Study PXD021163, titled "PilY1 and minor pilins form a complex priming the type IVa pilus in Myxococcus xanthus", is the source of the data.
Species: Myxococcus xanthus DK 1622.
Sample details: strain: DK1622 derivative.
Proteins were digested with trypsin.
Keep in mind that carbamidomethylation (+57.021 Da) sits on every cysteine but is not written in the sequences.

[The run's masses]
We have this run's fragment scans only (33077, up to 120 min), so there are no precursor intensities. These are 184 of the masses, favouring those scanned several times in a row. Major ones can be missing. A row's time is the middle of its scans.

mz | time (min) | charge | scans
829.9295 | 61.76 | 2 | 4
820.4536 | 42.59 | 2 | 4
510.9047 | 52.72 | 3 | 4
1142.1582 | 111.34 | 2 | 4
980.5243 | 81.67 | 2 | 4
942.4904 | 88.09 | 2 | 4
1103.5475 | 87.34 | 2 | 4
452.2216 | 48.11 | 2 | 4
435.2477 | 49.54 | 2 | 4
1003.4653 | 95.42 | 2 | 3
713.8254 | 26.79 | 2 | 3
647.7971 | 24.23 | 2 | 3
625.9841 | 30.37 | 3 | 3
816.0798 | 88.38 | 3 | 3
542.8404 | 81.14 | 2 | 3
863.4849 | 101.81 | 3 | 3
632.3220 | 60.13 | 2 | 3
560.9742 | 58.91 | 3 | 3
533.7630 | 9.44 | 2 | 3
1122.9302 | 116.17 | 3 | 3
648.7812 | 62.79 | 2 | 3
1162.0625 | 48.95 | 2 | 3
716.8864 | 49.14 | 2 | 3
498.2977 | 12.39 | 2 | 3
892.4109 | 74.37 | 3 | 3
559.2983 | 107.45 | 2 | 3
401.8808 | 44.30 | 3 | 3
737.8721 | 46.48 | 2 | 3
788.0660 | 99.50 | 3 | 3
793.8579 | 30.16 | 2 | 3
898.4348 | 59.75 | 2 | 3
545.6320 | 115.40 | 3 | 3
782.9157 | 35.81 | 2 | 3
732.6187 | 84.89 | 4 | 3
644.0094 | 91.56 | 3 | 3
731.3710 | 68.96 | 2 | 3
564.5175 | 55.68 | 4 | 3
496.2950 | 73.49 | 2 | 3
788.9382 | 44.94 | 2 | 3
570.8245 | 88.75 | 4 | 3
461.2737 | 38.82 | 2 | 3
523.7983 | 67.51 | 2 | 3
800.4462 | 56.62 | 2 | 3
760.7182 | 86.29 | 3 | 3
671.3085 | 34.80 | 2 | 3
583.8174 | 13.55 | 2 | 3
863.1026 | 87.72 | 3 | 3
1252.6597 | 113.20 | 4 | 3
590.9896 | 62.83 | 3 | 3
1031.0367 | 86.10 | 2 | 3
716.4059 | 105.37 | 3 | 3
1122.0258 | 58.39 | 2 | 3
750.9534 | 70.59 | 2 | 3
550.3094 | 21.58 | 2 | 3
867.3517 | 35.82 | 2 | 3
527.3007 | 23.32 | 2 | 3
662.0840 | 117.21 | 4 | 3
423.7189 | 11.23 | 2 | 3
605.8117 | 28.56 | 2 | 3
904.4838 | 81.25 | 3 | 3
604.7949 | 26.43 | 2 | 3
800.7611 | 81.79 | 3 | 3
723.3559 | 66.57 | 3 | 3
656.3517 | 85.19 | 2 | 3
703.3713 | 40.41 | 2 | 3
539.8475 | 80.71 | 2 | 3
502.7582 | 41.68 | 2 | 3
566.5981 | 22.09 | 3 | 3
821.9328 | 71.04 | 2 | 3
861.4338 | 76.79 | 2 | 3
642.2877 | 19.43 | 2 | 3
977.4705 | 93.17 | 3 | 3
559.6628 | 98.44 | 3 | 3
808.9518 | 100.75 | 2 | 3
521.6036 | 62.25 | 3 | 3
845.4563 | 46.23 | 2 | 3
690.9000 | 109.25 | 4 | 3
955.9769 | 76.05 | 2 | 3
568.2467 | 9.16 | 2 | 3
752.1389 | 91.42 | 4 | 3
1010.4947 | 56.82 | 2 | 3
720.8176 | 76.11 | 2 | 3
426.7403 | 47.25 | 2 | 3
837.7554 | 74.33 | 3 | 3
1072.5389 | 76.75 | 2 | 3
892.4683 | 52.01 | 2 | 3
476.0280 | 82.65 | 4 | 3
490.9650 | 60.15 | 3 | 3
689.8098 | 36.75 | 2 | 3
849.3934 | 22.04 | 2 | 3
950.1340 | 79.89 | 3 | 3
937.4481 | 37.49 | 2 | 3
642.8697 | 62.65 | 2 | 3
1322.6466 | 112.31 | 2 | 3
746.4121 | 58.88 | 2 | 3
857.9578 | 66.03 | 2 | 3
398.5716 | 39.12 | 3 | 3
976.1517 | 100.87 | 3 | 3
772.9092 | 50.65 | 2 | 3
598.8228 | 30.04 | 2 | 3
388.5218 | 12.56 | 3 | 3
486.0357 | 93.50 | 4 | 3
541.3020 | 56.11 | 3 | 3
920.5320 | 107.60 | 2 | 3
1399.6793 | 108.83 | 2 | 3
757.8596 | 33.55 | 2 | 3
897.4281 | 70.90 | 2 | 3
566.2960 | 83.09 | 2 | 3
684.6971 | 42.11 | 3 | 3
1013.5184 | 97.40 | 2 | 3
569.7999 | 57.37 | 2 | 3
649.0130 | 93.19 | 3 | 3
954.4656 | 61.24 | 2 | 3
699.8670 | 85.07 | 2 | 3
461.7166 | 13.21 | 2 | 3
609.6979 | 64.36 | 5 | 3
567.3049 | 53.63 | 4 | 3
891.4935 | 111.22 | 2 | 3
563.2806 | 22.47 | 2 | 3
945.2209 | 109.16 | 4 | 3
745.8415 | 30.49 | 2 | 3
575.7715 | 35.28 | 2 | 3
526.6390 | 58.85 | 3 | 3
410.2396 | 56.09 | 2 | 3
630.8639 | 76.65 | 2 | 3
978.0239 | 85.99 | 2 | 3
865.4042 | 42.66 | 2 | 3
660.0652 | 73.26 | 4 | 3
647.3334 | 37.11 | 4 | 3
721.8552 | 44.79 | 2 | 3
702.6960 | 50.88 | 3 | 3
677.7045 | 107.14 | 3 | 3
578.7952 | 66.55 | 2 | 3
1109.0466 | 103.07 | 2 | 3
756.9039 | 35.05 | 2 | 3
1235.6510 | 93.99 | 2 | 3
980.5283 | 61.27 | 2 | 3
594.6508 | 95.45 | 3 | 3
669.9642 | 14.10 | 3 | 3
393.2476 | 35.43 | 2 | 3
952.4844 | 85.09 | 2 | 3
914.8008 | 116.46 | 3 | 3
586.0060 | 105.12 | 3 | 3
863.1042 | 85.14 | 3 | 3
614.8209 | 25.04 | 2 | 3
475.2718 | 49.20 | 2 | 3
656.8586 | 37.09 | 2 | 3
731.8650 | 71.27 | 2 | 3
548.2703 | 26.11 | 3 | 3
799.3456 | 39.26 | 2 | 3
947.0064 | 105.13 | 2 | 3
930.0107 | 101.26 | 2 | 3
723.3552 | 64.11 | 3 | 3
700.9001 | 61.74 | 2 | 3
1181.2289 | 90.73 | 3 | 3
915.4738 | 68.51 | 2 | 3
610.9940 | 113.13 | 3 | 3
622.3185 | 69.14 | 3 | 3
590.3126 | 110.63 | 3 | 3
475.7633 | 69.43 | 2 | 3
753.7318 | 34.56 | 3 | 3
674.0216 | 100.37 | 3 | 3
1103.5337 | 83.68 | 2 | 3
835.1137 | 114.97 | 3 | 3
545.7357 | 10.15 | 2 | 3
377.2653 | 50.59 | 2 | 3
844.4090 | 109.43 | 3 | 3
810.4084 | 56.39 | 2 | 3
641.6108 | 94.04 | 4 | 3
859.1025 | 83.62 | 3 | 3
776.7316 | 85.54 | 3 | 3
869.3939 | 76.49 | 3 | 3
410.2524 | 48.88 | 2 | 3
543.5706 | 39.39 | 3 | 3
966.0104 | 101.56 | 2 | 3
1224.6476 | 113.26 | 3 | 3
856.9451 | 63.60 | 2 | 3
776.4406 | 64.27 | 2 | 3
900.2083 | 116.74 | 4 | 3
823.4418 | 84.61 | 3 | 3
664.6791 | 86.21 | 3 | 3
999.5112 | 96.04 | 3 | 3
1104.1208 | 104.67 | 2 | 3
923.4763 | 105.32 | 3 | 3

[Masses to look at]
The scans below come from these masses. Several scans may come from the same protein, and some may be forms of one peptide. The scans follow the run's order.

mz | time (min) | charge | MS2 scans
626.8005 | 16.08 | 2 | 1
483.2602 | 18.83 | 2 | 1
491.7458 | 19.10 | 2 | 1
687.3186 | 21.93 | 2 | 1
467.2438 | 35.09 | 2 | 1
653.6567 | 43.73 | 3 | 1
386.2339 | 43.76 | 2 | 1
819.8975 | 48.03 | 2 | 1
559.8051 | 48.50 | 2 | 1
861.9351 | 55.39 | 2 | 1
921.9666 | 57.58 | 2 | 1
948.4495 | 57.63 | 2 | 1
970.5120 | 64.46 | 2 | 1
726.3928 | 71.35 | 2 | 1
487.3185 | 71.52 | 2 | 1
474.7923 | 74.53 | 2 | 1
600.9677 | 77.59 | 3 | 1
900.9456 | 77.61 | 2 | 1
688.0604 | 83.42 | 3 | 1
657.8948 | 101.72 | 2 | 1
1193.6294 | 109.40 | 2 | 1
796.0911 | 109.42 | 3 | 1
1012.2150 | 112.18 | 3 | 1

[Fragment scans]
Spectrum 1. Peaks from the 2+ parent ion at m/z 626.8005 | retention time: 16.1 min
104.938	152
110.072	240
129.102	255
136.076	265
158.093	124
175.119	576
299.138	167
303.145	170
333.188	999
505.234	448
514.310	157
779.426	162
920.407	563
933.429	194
Possible peptides:
1. YRLEADGDGTR [90%]
From: Activator of Hsp90 ATPase homologue 1/2-like C-terminal domain-containing protein (MXAN_7502, Q1CVG8)
Peak assignments: y1 at 175.119, y3 at 333.188, y5 at 505.234, y9 at 933.429, b8 at 920.407, y1-NH3 at 158.093, b2-NH3 at 303.145, imm Y at 136.076

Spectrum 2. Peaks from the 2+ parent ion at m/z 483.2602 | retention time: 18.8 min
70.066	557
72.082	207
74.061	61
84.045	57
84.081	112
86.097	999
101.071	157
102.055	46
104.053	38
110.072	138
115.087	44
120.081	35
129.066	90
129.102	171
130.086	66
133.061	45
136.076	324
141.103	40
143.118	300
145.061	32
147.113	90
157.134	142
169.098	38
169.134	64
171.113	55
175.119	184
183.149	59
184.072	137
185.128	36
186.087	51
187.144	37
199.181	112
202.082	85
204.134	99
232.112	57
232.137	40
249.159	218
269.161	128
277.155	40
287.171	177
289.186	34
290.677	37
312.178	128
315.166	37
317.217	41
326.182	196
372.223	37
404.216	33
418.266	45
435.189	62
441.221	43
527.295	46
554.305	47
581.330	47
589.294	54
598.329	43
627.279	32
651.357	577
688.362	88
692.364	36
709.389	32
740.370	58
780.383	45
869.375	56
Possible peptides:
1. GSGIPLEHR [99%]
From: Pseudouridine-5'-phosphate glycosidase (psuG, Q1D739)
Peak assignments: y1 at 175.119, y2 at 312.178, y3 at 441.221, y4 at 554.305, y5 at 651.357, y5^2 at 326.182, b2 at 145.061, b3 at 202.082, b4 at 315.166, b3-H2O at 184.072, a4 at 287.171, int. GI-CO at 143.118, int. GI at 171.113, imm P at 70.066, imm E-H2O at 84.045, imm L/I at 86.097, imm E at 102.055, imm H at 110.072
Further peaks fit a co-eluting peptide: AGQQYTLGK/2 at m/z 483.26, with b2 at 129.066, y1 at 147.113, y2 at 204.134, y3 at 317.217, y4 at 418.266, y5 at 581.330, y6 at 709.389

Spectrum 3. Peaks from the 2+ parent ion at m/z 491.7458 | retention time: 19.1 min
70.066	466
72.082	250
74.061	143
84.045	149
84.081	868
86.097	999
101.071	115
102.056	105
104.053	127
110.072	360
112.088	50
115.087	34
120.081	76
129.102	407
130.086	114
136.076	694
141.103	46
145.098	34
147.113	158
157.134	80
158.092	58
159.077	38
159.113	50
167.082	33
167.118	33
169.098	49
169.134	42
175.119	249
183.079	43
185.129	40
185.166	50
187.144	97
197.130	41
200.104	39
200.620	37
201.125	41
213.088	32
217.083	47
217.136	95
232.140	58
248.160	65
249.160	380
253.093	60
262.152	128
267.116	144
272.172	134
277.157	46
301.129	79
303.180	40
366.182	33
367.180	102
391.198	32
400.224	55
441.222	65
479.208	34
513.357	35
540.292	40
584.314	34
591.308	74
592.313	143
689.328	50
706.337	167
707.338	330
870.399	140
Possible peptides:
1. LYDTVESR [98%]
From: Transcriptional regulator (MXAN_5814, Q1D072)
Peak assignments: y1 at 175.119, y2 at 262.152, y3 at 391.198, y5 at 591.308, y6 at 706.337, b2 at 277.157, y1-NH3 at 158.092, a2 at 249.160, imm V at 72.082, imm T at 74.061, imm E-H2O at 84.045, imm L/I at 86.097, imm E at 102.056, imm R-NH3 at 112.088, imm Y at 136.076

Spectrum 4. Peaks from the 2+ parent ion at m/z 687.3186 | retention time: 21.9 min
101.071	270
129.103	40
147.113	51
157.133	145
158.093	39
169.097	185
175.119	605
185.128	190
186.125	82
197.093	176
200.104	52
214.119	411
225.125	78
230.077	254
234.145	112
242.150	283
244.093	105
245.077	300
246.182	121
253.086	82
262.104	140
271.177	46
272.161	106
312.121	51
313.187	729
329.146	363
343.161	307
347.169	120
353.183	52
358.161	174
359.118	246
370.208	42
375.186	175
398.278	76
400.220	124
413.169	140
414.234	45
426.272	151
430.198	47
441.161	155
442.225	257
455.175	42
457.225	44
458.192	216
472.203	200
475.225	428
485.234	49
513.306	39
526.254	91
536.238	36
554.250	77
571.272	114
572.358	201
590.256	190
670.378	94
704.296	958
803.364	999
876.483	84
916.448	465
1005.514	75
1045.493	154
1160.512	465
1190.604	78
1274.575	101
Possible peptides:
1. VNDELVNDQGDR [99%]
From: Phosphate-selective porin O and P (MXAN_0562, Q1DEU2)
Peak assignments: y1 at 175.119, y3 at 347.169, y4 at 475.225, y5 at 590.256, y6 at 704.296, y7 at 803.364, y8 at 916.448, y9 at 1045.493, y10 at 1160.512, b2 at 214.119, b3 at 329.146, b4 at 458.192, b5 at 571.272, y1-NH3 at 158.093, b2-NH3 at 197.093, b3-NH3 at 312.121, b4-NH3 at 441.161, b5-NH3 at 554.250, a2 at 186.125, int. ND at 230.077, int. DQ at 244.093, int. DE at 245.077, int. DEL at 358.161, int. NDE at 359.118, int. NDEL at 472.203, imm Q at 101.071
Further peaks fit a co-eluting peptide: IAGGAESQSQLVSK/2 at m/z 687.86, with y1 at 147.113, b2 at 185.128, y2 at 234.145, b3 at 242.150, b5 at 370.208, y8 at 876.483, y12 at 1190.604

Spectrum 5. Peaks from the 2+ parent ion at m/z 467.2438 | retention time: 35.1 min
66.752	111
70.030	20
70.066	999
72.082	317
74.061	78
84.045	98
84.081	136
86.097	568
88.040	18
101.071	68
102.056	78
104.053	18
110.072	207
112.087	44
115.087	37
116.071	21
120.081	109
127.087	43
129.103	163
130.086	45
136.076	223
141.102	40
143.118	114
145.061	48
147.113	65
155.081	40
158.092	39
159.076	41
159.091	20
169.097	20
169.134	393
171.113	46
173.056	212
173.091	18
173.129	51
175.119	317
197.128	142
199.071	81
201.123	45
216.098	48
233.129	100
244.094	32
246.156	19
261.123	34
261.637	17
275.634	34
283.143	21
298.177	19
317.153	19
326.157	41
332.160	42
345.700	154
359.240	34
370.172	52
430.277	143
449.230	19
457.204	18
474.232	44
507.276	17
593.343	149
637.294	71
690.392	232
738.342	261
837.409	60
Possible peptides:
1. DGAPYALAR [99%]
From: Phosphate-selective porin O and P (MXAN_0562, Q1DEU2)
Peak assignments: y1 at 175.119, y2 at 246.156, y3 at 359.240, y4 at 430.277, y5 at 593.343, y6 at 690.392, y6^2 at 345.700, b2 at 173.056, b3 at 244.094, y1-NH3 at 158.092, a1 at 88.040, a2 at 145.061, a3 at 216.098, int. AP-CO at 141.102, int. AP at 169.097, int. PY-CO at 233.129, int. PY at 261.123, int. APY at 332.160, imm P at 70.066, imm L/I at 86.097, imm R-NH3 at 112.087, imm Y at 136.076

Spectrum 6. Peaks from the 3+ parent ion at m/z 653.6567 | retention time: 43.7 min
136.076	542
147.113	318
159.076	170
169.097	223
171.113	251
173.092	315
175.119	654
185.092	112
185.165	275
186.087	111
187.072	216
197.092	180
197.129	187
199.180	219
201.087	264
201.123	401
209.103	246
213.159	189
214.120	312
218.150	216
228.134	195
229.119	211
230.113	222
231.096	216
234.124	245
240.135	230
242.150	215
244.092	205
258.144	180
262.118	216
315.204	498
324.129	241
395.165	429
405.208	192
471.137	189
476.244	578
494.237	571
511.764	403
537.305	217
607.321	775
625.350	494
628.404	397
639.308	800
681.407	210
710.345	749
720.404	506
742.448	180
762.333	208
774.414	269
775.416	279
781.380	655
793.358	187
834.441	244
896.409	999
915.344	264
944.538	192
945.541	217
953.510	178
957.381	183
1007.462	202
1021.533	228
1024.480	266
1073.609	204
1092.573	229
Possible peptides:
1. ADHAVLLNTQDAAYATER [99%]
From: Glycosyl transferase, group 1 family protein (MXAN_1042, Q1DDH0)
Peak assignments: y1 at 175.119, y3 at 405.208, y4 at 476.244, y5 at 639.308, y6 at 710.345, y7 at 781.380, y8 at 896.409, y9 at 1024.480, b2 at 187.072, b3 at 324.129, b4 at 395.165, b5 at 494.237, b6 at 607.321, b7 at 720.404, b8 at 834.441, y4-NH3^2 at 230.113, a2 at 159.076, int. AV at 171.113, int. AT at 173.092, int. VL-CO at 185.165, int. HA at 209.103, int. VL at 213.159, int. LN at 228.134, int. TE at 231.096, int. QD at 244.092, imm Y at 136.076

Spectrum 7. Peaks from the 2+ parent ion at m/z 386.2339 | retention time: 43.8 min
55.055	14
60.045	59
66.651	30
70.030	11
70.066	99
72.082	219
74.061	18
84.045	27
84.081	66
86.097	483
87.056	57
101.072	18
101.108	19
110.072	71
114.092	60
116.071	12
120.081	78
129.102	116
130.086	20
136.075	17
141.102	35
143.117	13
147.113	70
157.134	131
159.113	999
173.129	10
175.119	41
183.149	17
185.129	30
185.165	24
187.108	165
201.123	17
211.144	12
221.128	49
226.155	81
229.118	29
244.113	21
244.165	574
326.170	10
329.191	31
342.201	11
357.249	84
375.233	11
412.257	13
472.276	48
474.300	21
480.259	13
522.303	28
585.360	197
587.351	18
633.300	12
Possible peptides:
1. SVLDLPK [99%]
From: Pseudouridine-5'-phosphate glycosidase (psuG, Q1D739)
Peak assignments: y1 at 147.113, y2 at 244.165, y3 at 357.249, y4 at 472.276, y5 at 585.360, b2 at 187.108, y1-H2O at 129.102, y1-NH3 at 130.086, y2-H2O at 226.155, a1 at 60.045, a2 at 159.113, int. LP-CO at 183.149, int. LD-CO at 201.123, int. LP at 211.144, int. LD at 229.118, int. DLP at 326.170, int. LDL at 342.201, imm P at 70.066, imm V at 72.082, imm K-NH3 at 84.081, imm L/I at 86.097, imm K at 101.108

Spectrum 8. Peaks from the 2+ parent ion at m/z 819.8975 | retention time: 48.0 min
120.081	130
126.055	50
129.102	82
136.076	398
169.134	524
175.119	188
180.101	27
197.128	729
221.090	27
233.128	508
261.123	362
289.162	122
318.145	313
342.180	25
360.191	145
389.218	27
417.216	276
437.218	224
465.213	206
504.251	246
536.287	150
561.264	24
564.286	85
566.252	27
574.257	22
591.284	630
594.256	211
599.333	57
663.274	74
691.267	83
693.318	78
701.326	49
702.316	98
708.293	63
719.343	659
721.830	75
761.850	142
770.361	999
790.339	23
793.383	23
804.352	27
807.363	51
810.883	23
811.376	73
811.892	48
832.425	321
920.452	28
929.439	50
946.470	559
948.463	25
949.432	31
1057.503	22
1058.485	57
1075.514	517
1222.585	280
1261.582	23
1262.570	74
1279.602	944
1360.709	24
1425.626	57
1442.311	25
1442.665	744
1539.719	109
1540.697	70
Possible peptides:
1. VPYGFENLQSSQNR [99%]
From: Phosphate-selective porin O and P (MXAN_0562, Q1DEU2)
Peak assignments: y1 at 175.119, y2 at 289.162, y4 at 504.251, y5 at 591.284, y6 at 719.343, y7 at 832.425, y8 at 946.470, y9 at 1075.514, y11 at 1279.602, y12 at 1442.665, y12^2 at 721.830, y13 at 1539.719, y13^2 at 770.361, b2 at 197.128, b3 at 360.191, b4 at 417.216, b5 at 564.286, b6 at 693.318, b7 at 807.363, b8 at 920.452, y5-NH3 at 574.257, y6-H2O at 701.326, y6-NH3 at 702.316, y8-NH3 at 929.439, y9-H2O at 1057.503, y9-NH3 at 1058.485, y11-H2O at 1261.582, y11-NH3 at 1262.570, y12-NH3 at 1425.626, y13-NH3^2 at 761.850, b3-H2O at 342.180, b7-NH3 at 790.339, a2 at 169.134, a4 at 389.218, a5 at 536.287, prec-NH3^2 at 811.376, int. YG at 221.090, int. PY-CO at 233.128, int. PY at 261.123, int. PYG at 318.145, int. PYGF at 465.213, int. PYGFE at 594.256, imm F at 120.081, imm Y at 136.076

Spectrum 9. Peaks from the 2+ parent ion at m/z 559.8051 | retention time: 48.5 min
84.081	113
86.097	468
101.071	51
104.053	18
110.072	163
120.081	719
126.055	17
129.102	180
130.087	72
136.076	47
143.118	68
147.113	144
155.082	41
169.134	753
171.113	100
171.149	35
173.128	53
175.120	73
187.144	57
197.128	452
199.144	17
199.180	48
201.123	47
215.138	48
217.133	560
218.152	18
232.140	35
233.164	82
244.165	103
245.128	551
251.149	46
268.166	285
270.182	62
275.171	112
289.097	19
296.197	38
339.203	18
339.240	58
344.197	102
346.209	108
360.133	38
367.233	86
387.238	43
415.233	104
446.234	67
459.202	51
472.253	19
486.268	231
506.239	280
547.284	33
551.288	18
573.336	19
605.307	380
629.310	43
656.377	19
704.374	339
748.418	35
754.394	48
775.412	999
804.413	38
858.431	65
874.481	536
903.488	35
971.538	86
Possible peptides:
1. FPVAVVCAGAK [99%]
From: Pseudouridine-5'-phosphate glycosidase (psuG, Q1D739)
Peak assignments: y1 at 147.113, y2 at 218.152, y3 at 275.171, y4 at 346.209, y5 at 506.239, y6 at 605.307, y7 at 704.374, y8 at 775.412, y9 at 874.481, y10 at 971.538, y10^2 at 486.268, b2 at 245.128, b3 at 344.197, b4 at 415.233, y1-H2O at 129.102, y1-NH3 at 130.087, y2-NH3 at 201.123, a2 at 217.133, a4 at 387.238, prec-NH3^2 at 551.288, int. VA-CO at 143.118, int. PV-CO at 169.134, int. VA at 171.113, int. VV-CO at 171.149, int. PV at 197.128, int. VV at 199.144, int. PVA at 268.166, int. VAV at 270.182, int. CAG at 289.097, int. CAGA at 360.133, int. PVAV at 367.233, imm K-NH3 at 84.081, imm F at 120.081

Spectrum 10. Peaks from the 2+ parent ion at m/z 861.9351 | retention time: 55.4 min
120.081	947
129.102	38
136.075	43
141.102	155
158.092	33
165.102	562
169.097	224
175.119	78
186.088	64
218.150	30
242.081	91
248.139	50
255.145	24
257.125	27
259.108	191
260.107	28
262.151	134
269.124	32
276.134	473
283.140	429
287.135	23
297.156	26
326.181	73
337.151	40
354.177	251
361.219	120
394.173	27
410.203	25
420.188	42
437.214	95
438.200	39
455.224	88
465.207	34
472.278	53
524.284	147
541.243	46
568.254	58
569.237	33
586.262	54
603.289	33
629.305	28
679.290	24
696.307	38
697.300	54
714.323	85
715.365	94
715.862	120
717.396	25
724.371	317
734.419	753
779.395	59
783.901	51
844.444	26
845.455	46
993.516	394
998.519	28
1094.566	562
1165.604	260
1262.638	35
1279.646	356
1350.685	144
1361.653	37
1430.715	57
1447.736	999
Possible peptides:
1. FQPANATMQPIYVSR [99%]
From: LexA repressor (lexA, Q1D406)
Peak assignments: y1 at 175.119, y2 at 262.151, y3 at 361.219, y4 at 524.284, y6 at 734.419, y8 at 993.516, y9 at 1094.566, y10 at 1165.604, y11 at 1279.646, y12 at 1350.685, y13 at 1447.736, y13^2 at 724.371, b2 at 276.134, b6 at 629.305, y1-NH3 at 158.092, y6-NH3 at 717.396, y7-NH3 at 845.455, y13-NH3 at 1430.715, y13-H2O^2 at 715.365, y13-NH3^2 at 715.862, y14-H2O^2 at 779.395, b2-NH3 at 259.108, b5-NH3 at 541.243, a2 at 248.139, int. PA-CO at 141.102, int. PA at 169.097, int. AN at 186.088, int. ANA at 257.125, int. MQ at 260.107, int. NAT-H2O at 269.124, int. PAN at 283.140, int. NAT at 287.135, int. QPA at 297.156, int. PANA at 354.177, int. PANAT at 455.224, int. PANATM at 586.262, imm F at 120.081, imm Y at 136.075

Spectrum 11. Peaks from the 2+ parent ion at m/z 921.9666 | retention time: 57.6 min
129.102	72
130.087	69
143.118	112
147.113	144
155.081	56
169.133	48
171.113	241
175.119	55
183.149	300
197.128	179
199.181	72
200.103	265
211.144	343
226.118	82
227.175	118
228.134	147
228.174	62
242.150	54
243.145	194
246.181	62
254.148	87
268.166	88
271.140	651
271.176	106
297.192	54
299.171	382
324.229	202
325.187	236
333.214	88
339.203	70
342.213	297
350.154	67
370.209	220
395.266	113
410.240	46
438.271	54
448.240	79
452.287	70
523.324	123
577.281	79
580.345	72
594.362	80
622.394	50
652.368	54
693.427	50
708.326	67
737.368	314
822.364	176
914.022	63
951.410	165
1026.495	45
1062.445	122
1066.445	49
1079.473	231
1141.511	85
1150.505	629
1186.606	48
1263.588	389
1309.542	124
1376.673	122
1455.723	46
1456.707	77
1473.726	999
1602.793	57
Possible peptides:
1. VAAGAPLLAQENMEDSVK [99%]
From: LexA repressor (lexA, Q1D406)
Peak assignments: y1 at 147.113, y2 at 246.181, y3 at 333.214, y4 at 448.240, y5 at 577.281, y6 at 708.326, y7 at 822.364, y8 at 951.410, y9 at 1079.473, y10 at 1150.505, y11 at 1263.588, y12 at 1376.673, y13 at 1473.726, y13^2 at 737.368, b2 at 171.113, b3 at 242.150, b4 at 299.171, b5 at 370.209, b7 at 580.345, b8 at 693.427, y1-H2O at 129.102, y1-NH3 at 130.087, y9-NH3 at 1062.445, y13-H2O at 1455.723, y13-NH3 at 1456.707, a2 at 143.118, a4 at 271.176, a5 at 342.213, int. PL-CO at 183.149, int. LL-CO at 199.181, int. AQ at 200.103, int. PL at 211.144, int. GAP at 226.118, int. LL at 227.175, int. AAGA at 271.140, int. PLL at 324.229, int. GAPL at 339.203, int. APLL at 395.266, int. PLLAQ at 523.324, int. PLLAQE at 652.368

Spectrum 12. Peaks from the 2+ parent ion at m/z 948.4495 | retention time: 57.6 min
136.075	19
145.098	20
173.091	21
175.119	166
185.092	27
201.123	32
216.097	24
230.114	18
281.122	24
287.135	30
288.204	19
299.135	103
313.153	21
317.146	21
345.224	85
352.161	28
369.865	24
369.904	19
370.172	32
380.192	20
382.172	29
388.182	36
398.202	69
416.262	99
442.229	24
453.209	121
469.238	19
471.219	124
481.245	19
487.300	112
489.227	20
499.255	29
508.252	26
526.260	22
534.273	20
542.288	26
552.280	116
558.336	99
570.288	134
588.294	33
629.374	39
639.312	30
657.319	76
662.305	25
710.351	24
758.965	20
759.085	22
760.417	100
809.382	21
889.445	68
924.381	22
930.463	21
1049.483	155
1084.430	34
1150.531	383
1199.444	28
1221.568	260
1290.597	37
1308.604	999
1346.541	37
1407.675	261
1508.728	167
Possible peptides:
1. ATGGTTVSATCEMAAAAGIR [99%]
From: Pseudouridine-5'-phosphate glycosidase (psuG, Q1D739)
Peak assignments: y1 at 175.119, y2 at 288.204, y3 at 345.224, y4 at 416.262, y5 at 487.300, y6 at 558.336, y7 at 629.374, y8 at 760.417, y9 at 889.445, y10 at 1049.483, y11 at 1150.531, y12 at 1221.568, y13 at 1308.604, y14 at 1407.675, y15 at 1508.728, b2 at 173.091, b3 at 230.114, b4 at 287.135, b5 at 388.182, b6 at 489.227, b7 at 588.294, y13-H2O at 1290.597, b5-H2O at 370.172, b6-H2O at 471.219, b7-H2O at 570.288, b8-H2O at 657.319, a2 at 145.098, int. TV at 201.123, int. TGG at 216.097, int. TGGT at 317.146

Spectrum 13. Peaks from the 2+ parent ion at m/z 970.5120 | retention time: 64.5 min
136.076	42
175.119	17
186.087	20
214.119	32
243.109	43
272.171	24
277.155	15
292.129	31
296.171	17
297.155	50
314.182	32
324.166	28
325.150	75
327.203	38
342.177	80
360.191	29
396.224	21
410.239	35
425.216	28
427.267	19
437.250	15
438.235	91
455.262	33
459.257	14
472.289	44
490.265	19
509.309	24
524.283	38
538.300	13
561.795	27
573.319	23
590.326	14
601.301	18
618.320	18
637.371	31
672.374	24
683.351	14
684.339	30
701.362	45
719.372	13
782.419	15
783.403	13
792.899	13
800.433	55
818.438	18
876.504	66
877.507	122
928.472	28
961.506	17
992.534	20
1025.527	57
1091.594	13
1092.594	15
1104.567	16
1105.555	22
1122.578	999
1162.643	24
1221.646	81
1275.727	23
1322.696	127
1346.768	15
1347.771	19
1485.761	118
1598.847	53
Possible peptides:
1. QGGVLYTVPPPEETSLPR [99%]
From: Pseudouridine-5'-phosphate glycosidase (psuG, Q1D739)
Peak assignments: y1 at 175.119, y2 at 272.171, y4 at 472.289, y8 at 928.472, y9 at 1025.527, y10 at 1122.578, y10^2 at 561.795, y11 at 1221.646, y12 at 1322.696, y13 at 1485.761, y14 at 1598.847, b2 at 186.087, b3 at 243.109, b4 at 342.177, b5 at 455.262, b6 at 618.320, b7 at 719.372, b8 at 818.438, y10-H2O at 1104.567, y10-NH3 at 1105.555, b4-H2O at 324.166, b4-NH3 at 325.150, b5-H2O at 437.250, b5-NH3 at 438.235, b6-NH3 at 601.301, b7-H2O at 701.362, b8-H2O at 800.433, b11-H2O at 1091.594, a4 at 314.182, a5 at 427.267, a6 at 590.326, prec-H2O^2 at 961.506, int. GGV at 214.119, int. LY at 277.155, int. GGVL at 327.203, imm Y at 136.076, b11-H2O iso1 at 1092.594

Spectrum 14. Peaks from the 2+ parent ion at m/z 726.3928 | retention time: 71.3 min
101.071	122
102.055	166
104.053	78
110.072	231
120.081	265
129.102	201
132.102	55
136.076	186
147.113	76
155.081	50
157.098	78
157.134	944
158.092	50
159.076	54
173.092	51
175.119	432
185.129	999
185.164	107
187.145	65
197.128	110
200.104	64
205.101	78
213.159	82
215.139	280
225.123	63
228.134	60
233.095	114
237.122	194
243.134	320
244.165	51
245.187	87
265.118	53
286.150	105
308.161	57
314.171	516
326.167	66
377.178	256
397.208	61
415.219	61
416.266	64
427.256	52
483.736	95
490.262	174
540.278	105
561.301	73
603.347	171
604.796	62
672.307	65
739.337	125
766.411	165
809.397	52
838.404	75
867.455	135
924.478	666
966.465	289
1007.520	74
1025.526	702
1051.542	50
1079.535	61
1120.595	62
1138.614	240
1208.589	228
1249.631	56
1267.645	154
Possible peptides:
1. ALELTGTYLISDR [99%]
From: Phosphate-selective porin O and P (MXAN_0562, Q1DEU2)
Peak assignments: y1 at 175.119, y3 at 377.178, y4 at 490.262, y5 at 603.347, y6 at 766.411, y7 at 867.455, y8 at 924.478, y9 at 1025.526, y10 at 1138.614, y11 at 1267.645, b2 at 185.129, b3 at 314.171, b4 at 427.256, y1-NH3 at 158.092, y9-H2O at 1007.520, y10-H2O at 1120.595, y10-NH3^2 at 561.301, a2 at 157.134, int. TG at 159.076, int. LT-CO at 187.145, int. LT-H2O at 197.128, int. LT at 215.139, int. LE-H2O at 225.123, int. TY-CO at 237.122, int. LE at 243.134, int. TY at 265.118, imm E at 102.055, imm Y at 136.076

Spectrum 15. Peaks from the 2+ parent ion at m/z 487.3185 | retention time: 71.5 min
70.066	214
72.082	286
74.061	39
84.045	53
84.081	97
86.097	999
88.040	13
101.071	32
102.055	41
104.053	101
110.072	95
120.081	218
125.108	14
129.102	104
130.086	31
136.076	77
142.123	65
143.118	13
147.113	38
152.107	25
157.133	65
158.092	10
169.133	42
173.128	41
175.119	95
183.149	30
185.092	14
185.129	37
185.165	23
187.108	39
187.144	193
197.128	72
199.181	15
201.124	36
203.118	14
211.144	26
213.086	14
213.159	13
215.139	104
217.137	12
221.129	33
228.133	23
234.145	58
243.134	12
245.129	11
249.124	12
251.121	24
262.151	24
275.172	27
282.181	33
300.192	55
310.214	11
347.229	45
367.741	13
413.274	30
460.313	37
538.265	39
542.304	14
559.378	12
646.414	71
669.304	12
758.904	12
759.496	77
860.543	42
Possible peptides:
1. LTLSVLISK [99%]
From: Biopolymer transporter ExbD (MXAN_3004, Q1D810)
Peak assignments: y1 at 147.113, y2 at 234.145, y3 at 347.229, y4 at 460.313, y5 at 559.378, y6 at 646.414, y7 at 759.496, y8 at 860.543, b2 at 215.139, y1-H2O at 129.102, y1-NH3 at 130.086, b2-H2O at 197.128, b3-H2O at 310.214, a2 at 187.144, int. LS-CO at 173.128, int. VL-CO at 185.165, int. SV at 187.108, int. LS at 201.124, int. VL at 213.159, int. LSV-H2O at 282.181, int. LSV at 300.192, int. LSVL at 413.274, imm V at 72.082, imm T at 74.061, imm K-NH3 at 84.081, imm L/I at 86.097

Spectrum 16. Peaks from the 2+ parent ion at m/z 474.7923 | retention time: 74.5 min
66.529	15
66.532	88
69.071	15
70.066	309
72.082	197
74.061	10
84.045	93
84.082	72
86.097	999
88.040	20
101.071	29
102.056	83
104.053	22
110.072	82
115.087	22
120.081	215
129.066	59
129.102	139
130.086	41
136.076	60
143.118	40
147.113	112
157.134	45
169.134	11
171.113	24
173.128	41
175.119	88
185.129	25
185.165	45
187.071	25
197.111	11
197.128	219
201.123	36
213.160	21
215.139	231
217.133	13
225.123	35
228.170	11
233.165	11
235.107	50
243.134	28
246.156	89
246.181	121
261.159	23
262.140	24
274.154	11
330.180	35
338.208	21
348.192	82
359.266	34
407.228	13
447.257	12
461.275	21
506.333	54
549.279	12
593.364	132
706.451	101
Possible peptides:
1. EILSFIVK [99%]
From: LexA repressor (lexA, Q1D406)
Peak assignments: y1 at 147.113, y2 at 246.181, y3 at 359.266, y4 at 506.333, y5 at 593.364, y6 at 706.451, b2 at 243.134, y1-H2O at 129.102, y1-NH3 at 130.086, y2-H2O at 228.170, b2-H2O at 225.123, b3-H2O at 338.208, a1 at 102.056, a2 at 215.139, int. LS-CO at 173.128, int. IV-CO at 185.165, int. LS at 201.123, int. IV at 213.160, int. FI-CO at 233.165, int. SF at 235.107, int. FI at 261.159, int. LSF-H2O at 330.180, int. LSF at 348.192, int. SFIV at 447.257, int. ILSF at 461.275, imm V at 72.082, imm E-H2O at 84.045, imm K-NH3 at 84.082, imm L/I at 86.097, imm F at 120.081

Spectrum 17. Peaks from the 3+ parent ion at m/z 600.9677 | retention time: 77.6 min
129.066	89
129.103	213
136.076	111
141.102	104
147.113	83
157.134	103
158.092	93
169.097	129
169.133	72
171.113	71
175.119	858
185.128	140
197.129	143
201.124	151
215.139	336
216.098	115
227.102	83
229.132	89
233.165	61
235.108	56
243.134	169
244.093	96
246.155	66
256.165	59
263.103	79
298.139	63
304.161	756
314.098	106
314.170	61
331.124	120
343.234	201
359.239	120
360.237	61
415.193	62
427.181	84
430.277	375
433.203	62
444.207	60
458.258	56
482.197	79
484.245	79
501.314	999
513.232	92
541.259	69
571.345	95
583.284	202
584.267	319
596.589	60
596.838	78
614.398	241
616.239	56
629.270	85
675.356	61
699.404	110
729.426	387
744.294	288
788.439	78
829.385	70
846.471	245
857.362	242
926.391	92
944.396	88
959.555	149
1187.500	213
Possible peptides:
1. GASEHFDISQDIAALAR [99%]
From: Pseudouridine-5'-phosphate glycosidase (psuG, Q1D739)
Peak assignments: y1 at 175.119, y2 at 246.155, y3 at 359.239, y4 at 430.277, y5 at 501.314, y6 at 614.398, y7 at 729.426, b2 at 129.066, b3 at 216.098, b5 at 482.197, b6 at 629.270, b7 at 744.294, b11 at 1187.500, y1-NH3 at 158.092, y2-NH3 at 229.132, b9-H2O at 926.391, int. IA-CO at 157.134, int. IA at 185.128, int. IS at 201.124, int. FD-CO at 235.108, int. QD at 244.093, int. IAA at 256.165, int. FD at 263.103, int. SQD at 331.124, int. DISQ at 444.207

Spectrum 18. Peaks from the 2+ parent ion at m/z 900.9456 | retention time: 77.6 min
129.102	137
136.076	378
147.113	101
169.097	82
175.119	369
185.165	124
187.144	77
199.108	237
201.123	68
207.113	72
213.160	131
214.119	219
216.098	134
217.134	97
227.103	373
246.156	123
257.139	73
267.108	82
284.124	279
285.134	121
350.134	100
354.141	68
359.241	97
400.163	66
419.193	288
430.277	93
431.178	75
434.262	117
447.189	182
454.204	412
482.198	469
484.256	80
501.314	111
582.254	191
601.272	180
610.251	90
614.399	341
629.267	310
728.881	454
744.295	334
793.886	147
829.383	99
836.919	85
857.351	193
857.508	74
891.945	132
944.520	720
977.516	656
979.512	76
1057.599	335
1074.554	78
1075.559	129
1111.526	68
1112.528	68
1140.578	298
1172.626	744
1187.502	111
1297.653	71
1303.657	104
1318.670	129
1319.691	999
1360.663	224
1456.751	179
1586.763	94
Same neutral mass as scan 17, in a different charge state and at about the same time. Shared peaks include scan 17's b7, b11, y1, y2, y3, y4, y5 and y6.
Possible peptides:
1. GASEHFDISQDIAALAR [99%]
From: Pseudouridine-5'-phosphate glycosidase (psuG, Q1D739)
Peak assignments: y1 at 175.119, y2 at 246.156, y3 at 359.241, y4 at 430.277, y5 at 501.314, y6 at 614.399, y9 at 944.520, y10 at 1057.599, y11 at 1172.626, y12 at 1319.691, y13 at 1456.751, y13^2 at 728.881, y15^2 at 836.919, b3 at 216.098, b5 at 482.198, b6 at 629.267, b7 at 744.295, b11 at 1187.502, a5 at 454.204, a6 at 601.272, prec-H2O^2 at 891.945, int. IS at 201.123, int. HF-CO at 257.139, int. EH at 267.108, int. HF at 285.134, int. SEH at 354.141, int. HFD at 400.163

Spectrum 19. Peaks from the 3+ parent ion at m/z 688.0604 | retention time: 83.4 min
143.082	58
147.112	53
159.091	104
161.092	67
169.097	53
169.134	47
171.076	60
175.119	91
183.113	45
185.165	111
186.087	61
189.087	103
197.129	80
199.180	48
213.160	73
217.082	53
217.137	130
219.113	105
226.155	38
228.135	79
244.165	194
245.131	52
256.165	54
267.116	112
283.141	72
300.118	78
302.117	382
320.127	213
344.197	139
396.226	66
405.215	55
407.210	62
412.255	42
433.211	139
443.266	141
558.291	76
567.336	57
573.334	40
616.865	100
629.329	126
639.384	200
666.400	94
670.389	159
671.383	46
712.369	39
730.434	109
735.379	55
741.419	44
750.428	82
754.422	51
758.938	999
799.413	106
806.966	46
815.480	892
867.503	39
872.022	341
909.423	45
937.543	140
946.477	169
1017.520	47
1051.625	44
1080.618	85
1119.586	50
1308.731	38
Possible peptides:
1. STMILGQVVGVYRKLQGGR [99%]
From: LexA repressor (lexA, Q1D406)
Peak assignments: y1 at 175.119, y10^2 at 567.336, y11^2 at 616.865, y12^2 at 666.400, y13^2 at 730.434, y14^2 at 758.938, y15^2 at 815.480, y16^2 at 872.022, y17^2 at 937.543, b2 at 189.087, b3 at 320.127, b4 at 433.211, y14-NH3^2 at 750.428, y15-NH3^2 at 806.966, b2-H2O at 171.076, b3-H2O at 302.117, a2 at 161.092, a4 at 405.215, int. GQ at 186.087, int. MI-CO at 217.137, int. MI at 245.131, int. VVG at 256.165, int. ILGQ at 412.255
Further peaks fit a co-eluting peptide: LNANAGDVDAAALLSHELIR/3 at m/z 688.37, with b2 at 228.135, y6 at 754.422, y7 at 867.503, y9 at 1051.625, y12 at 1308.731

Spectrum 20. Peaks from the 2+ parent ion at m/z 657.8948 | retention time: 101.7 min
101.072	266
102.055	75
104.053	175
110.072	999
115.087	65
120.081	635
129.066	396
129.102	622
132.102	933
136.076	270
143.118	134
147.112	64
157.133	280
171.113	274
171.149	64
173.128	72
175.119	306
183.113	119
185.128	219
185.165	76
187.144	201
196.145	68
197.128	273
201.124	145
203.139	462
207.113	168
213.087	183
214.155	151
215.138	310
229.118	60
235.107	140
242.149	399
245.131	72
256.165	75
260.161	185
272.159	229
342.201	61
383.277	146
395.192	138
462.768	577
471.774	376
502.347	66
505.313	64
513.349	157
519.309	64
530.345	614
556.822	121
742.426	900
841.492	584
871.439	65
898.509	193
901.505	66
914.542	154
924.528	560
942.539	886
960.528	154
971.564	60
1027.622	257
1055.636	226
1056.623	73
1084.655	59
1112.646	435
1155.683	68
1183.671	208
Possible peptides:
1. RLLFPDVTLGAI [99%]
From: Biopolymer transporter ExbD (MXAN_3004, Q1D810)
Peak assignments: y1 at 132.102, y2 at 203.139, y3 at 260.161, b3 at 383.277, b4 at 530.345, b6 at 742.426, b7 at 841.492, b8 at 942.539, b8^2 at 471.774, b10 at 1112.646, b10^2 at 556.822, y2-H2O at 185.128, y3-H2O at 242.149, b8-H2O at 924.528, b8-H2O^2 at 462.768, b9-H2O^2 at 519.309, a4 at 502.347, a8 at 914.542, a10 at 1084.655, int. GA-CO at 101.072, int. GA at 129.066, int. LG-CO at 143.118, int. LG at 171.113, int. VT-CO at 173.128, int. VT-H2O at 183.113, int. TL-CO at 187.144, int. TL-H2O at 197.128, int. VT at 201.124, int. PD at 213.087, int. TL at 215.138, int. FP at 245.131, int. TLG at 272.159, imm F at 120.081

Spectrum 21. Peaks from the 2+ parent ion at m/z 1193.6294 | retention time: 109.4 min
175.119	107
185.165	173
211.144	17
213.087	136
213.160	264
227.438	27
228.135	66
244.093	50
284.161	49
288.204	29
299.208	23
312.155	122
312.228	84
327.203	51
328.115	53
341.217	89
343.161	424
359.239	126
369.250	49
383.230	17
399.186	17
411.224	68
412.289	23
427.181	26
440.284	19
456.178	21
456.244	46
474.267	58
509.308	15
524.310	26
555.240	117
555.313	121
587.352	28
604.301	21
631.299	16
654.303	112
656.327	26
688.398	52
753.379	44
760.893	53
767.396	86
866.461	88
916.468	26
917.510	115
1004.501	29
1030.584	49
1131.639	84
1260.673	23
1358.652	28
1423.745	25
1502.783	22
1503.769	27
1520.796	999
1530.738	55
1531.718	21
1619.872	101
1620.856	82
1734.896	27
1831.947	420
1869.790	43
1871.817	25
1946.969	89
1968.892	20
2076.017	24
Possible peptides:
1. VIVGADPDVPYETLTQTLDAIR [99%]
From: Biopolymer transporter ExbD (MXAN_3004, Q1D810)
Peak assignments: y1 at 175.119, y2 at 288.204, y3 at 359.239, y4 at 474.267, y5 at 587.352, y6 at 688.398, y8 at 917.510, y9 at 1030.584, y10 at 1131.639, y11 at 1260.673, y12 at 1423.745, y13 at 1520.796, y13^2 at 760.893, y14 at 1619.872, y15 at 1734.896, y16 at 1831.947, y16^2 at 916.468, y17 at 1946.969, b2 at 213.160, b3 at 312.228, b4 at 369.250, b5 at 440.284, b6 at 555.313, b8 at 767.396, b9 at 866.461, y13-H2O at 1502.783, y13-NH3 at 1503.769, a2 at 185.165, a5 at 412.289, int. DP at 213.087, int. VGA at 228.135, int. GAD at 244.093, int. PDV at 312.155, int. DPD at 328.115, int. IVGA at 341.217, int. VGAD at 343.161, int. DPDV at 427.181, int. PYETL at 604.301

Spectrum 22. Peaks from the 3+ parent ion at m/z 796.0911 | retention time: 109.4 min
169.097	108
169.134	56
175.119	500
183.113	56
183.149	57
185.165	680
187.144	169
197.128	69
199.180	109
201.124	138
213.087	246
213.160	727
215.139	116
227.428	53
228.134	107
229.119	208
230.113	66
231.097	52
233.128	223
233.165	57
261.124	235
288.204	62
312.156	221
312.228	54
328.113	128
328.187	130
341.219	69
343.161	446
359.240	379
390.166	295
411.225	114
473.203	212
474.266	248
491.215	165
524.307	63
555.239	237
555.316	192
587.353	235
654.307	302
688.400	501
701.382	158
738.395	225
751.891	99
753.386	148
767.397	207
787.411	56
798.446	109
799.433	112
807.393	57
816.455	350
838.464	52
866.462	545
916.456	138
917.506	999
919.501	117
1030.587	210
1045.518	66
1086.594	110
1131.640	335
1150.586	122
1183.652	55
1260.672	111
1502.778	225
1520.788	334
Same neutral mass as scan 21, at another charge and at about the same time. Recurring here: that scan's y4, y5, y6, y8, y9, y10, y11 and y13.
Possible peptides:
1. VIVGADPDVPYETLTQTLDAIR [99%]
From: Biopolymer transporter ExbD (MXAN_3004, Q1D810)
Peak assignments: y1 at 175.119, y2 at 288.204, y3 at 359.240, y4 at 474.266, y5 at 587.353, y6 at 688.400, y7 at 816.455, y8 at 917.506, y9 at 1030.587, y10 at 1131.640, y11 at 1260.672, y13 at 1520.788, b2 at 213.160, b3 at 312.228, b6 at 555.316, b8 at 767.397, b9 at 866.462, y7-H2O at 798.446, y7-NH3 at 799.433, y13-H2O at 1502.778, y13-H2O^2 at 751.891, a2 at 185.165, a9 at 838.464, int. VP-CO at 169.134, int. TL-CO at 187.144, int. VP at 197.128, int. LD-CO at 201.124, int. DP at 213.087, int. TL at 215.139, int. VGA at 228.134, int. LD at 229.119, int. TQ at 230.113, int. ET at 231.097, int. PY-CO at 233.128, int. PY at 261.124, int. PDV at 312.156, int. DPD at 328.113, int. IVGA at 341.219, int. VGAD at 343.161, int. PYE at 390.166, int. PYET at 491.215

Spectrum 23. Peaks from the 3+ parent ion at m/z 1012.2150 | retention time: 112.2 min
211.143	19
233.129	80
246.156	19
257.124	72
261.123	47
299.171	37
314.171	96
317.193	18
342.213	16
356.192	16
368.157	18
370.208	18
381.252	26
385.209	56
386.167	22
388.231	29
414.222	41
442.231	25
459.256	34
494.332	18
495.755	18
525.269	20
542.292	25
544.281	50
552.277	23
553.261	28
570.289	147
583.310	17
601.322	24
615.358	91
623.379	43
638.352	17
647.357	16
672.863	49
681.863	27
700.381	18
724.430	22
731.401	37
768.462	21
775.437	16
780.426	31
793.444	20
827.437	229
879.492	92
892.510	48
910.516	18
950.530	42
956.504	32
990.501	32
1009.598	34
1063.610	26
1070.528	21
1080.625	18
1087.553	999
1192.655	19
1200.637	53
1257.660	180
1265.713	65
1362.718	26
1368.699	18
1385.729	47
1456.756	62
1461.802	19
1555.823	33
Possible peptides:
1. ALEAGQPLVALETSVVAQGLPYPDNLAAAR [99%]
From: Pseudouridine-5'-phosphate glycosidase (psuG, Q1D739)
Peak assignments: y2 at 246.156, y3 at 317.193, y4 at 388.231, y6 at 615.358, y8 at 827.437, y8^2 at 414.222, y9 at 990.501, y9^2 at 495.755, y10 at 1087.553, y10^2 at 544.281, y11 at 1200.637, y12 at 1257.660, y13 at 1385.729, y14 at 1456.756, y15 at 1555.823, b3 at 314.171, b4 at 385.209, b5 at 442.231, b6 at 570.289, b8 at 780.426, b9 at 879.492, b10 at 950.530, b11 at 1063.610, b12 at 1192.655, y10-NH3 at 1070.528, y13-NH3 at 1368.699, b6-H2O at 552.277, b6-NH3 at 553.261, b14-H2O at 1362.718, b15-H2O at 1461.802, a6 at 542.292, int. PL at 211.143, int. PY-CO at 233.129, int. AGQ at 257.124, int. PY at 261.123, int. VAQ at 299.171, int. VAQG at 356.192, int. AQGL at 370.208, int. PLVA at 381.252, int. EAGQ at 386.167, int. PLVAL at 494.332, int. PLVALE at 623.379

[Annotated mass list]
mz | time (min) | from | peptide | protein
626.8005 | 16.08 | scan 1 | YRLEADGDGTR | Activator of Hsp90 ATPase homologue 1/2-like C-terminal domain-containing protein (Q1CVG8)
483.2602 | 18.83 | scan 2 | GSGIPLEHR | psuG
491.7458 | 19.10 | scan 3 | LYDTVESR | Transcriptional regulator (Q1D072)
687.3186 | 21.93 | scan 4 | VNDELVNDQGDR | Phosphate-selective porin O and P (Q1DEU2)
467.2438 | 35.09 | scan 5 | DGAPYALAR | Phosphate-selective porin O and P (Q1DEU2)
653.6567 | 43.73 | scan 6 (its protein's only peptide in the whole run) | ADHAVLLNTQDAAYATER | Glycosyl transferase, group 1 family protein (Q1DDH0) (rests on one peptide)
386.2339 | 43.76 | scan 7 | SVLDLPK | psuG
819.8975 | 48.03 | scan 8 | VPYGFENLQSSQNR | Phosphate-selective porin O and P (Q1DEU2)
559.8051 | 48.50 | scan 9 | FPVAVVCAGAK | psuG
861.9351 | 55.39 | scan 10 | FQPANATMQPIYVSR | lexA
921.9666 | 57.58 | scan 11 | VAAGAPLLAQENMEDSVK | lexA
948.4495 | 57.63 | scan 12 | ATGGTTVSATCEMAAAAGIR | psuG
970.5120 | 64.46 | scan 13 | QGGVLYTVPPPEETSLPR | psuG
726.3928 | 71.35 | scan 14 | ALELTGTYLISDR | Phosphate-selective porin O and P (Q1DEU2)
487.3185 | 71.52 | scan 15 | LTLSVLISK | Biopolymer transporter ExbD (Q1D810)
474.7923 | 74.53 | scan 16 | EILSFIVK | lexA
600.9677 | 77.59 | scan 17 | GASEHFDISQDIAALAR | psuG
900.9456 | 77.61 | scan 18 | GASEHFDISQDIAALAR | psuG
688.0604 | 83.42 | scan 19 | STMILGQVVGVYRKLQGGR | lexA
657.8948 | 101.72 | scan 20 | RLLFPDVTLGAI | Biopolymer transporter ExbD (Q1D810)
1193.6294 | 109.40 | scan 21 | VIVGADPDVPYETLTQTLDAIR | Biopolymer transporter ExbD (Q1D810)
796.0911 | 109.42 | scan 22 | VIVGADPDVPYETLTQTLDAIR | Biopolymer transporter ExbD (Q1D810)
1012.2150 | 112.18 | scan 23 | ALEAGQPLVALETSVVAQGLPYPDNLAAAR | psuG

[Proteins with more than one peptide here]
- Scans 2, 7, 9, 12, 13, 17, 18 and 23: 7 peptides of Pseudouridine-5'-phosphate glycosidase (psuG, Q1D739). These scans cover residues 12-41, 99-118, 131-165, 192-200 and 220-237 of its 303 residues.
- Scans 4, 5, 8 and 14: 4 peptides of Phosphate-selective porin O and P (MXAN_0562, Q1DEU2). These scans cover residues 108-119, 189-202, 308-316 and 422-434 of its 457 residues.
- Scans 10, 11, 16 and 19: 4 peptides of LexA repressor (lexA, Q1D406). These scans cover residues 10-17, 95-112, 183-197 and 202-220 of its 222 residues.
- Scans 15, 20, 21 and 22: 3 peptides of Biopolymer transporter ExbD (MXAN_3004, Q1D810). These scans cover residues 75-83, 133-154 and 162-173 of its 173 residues.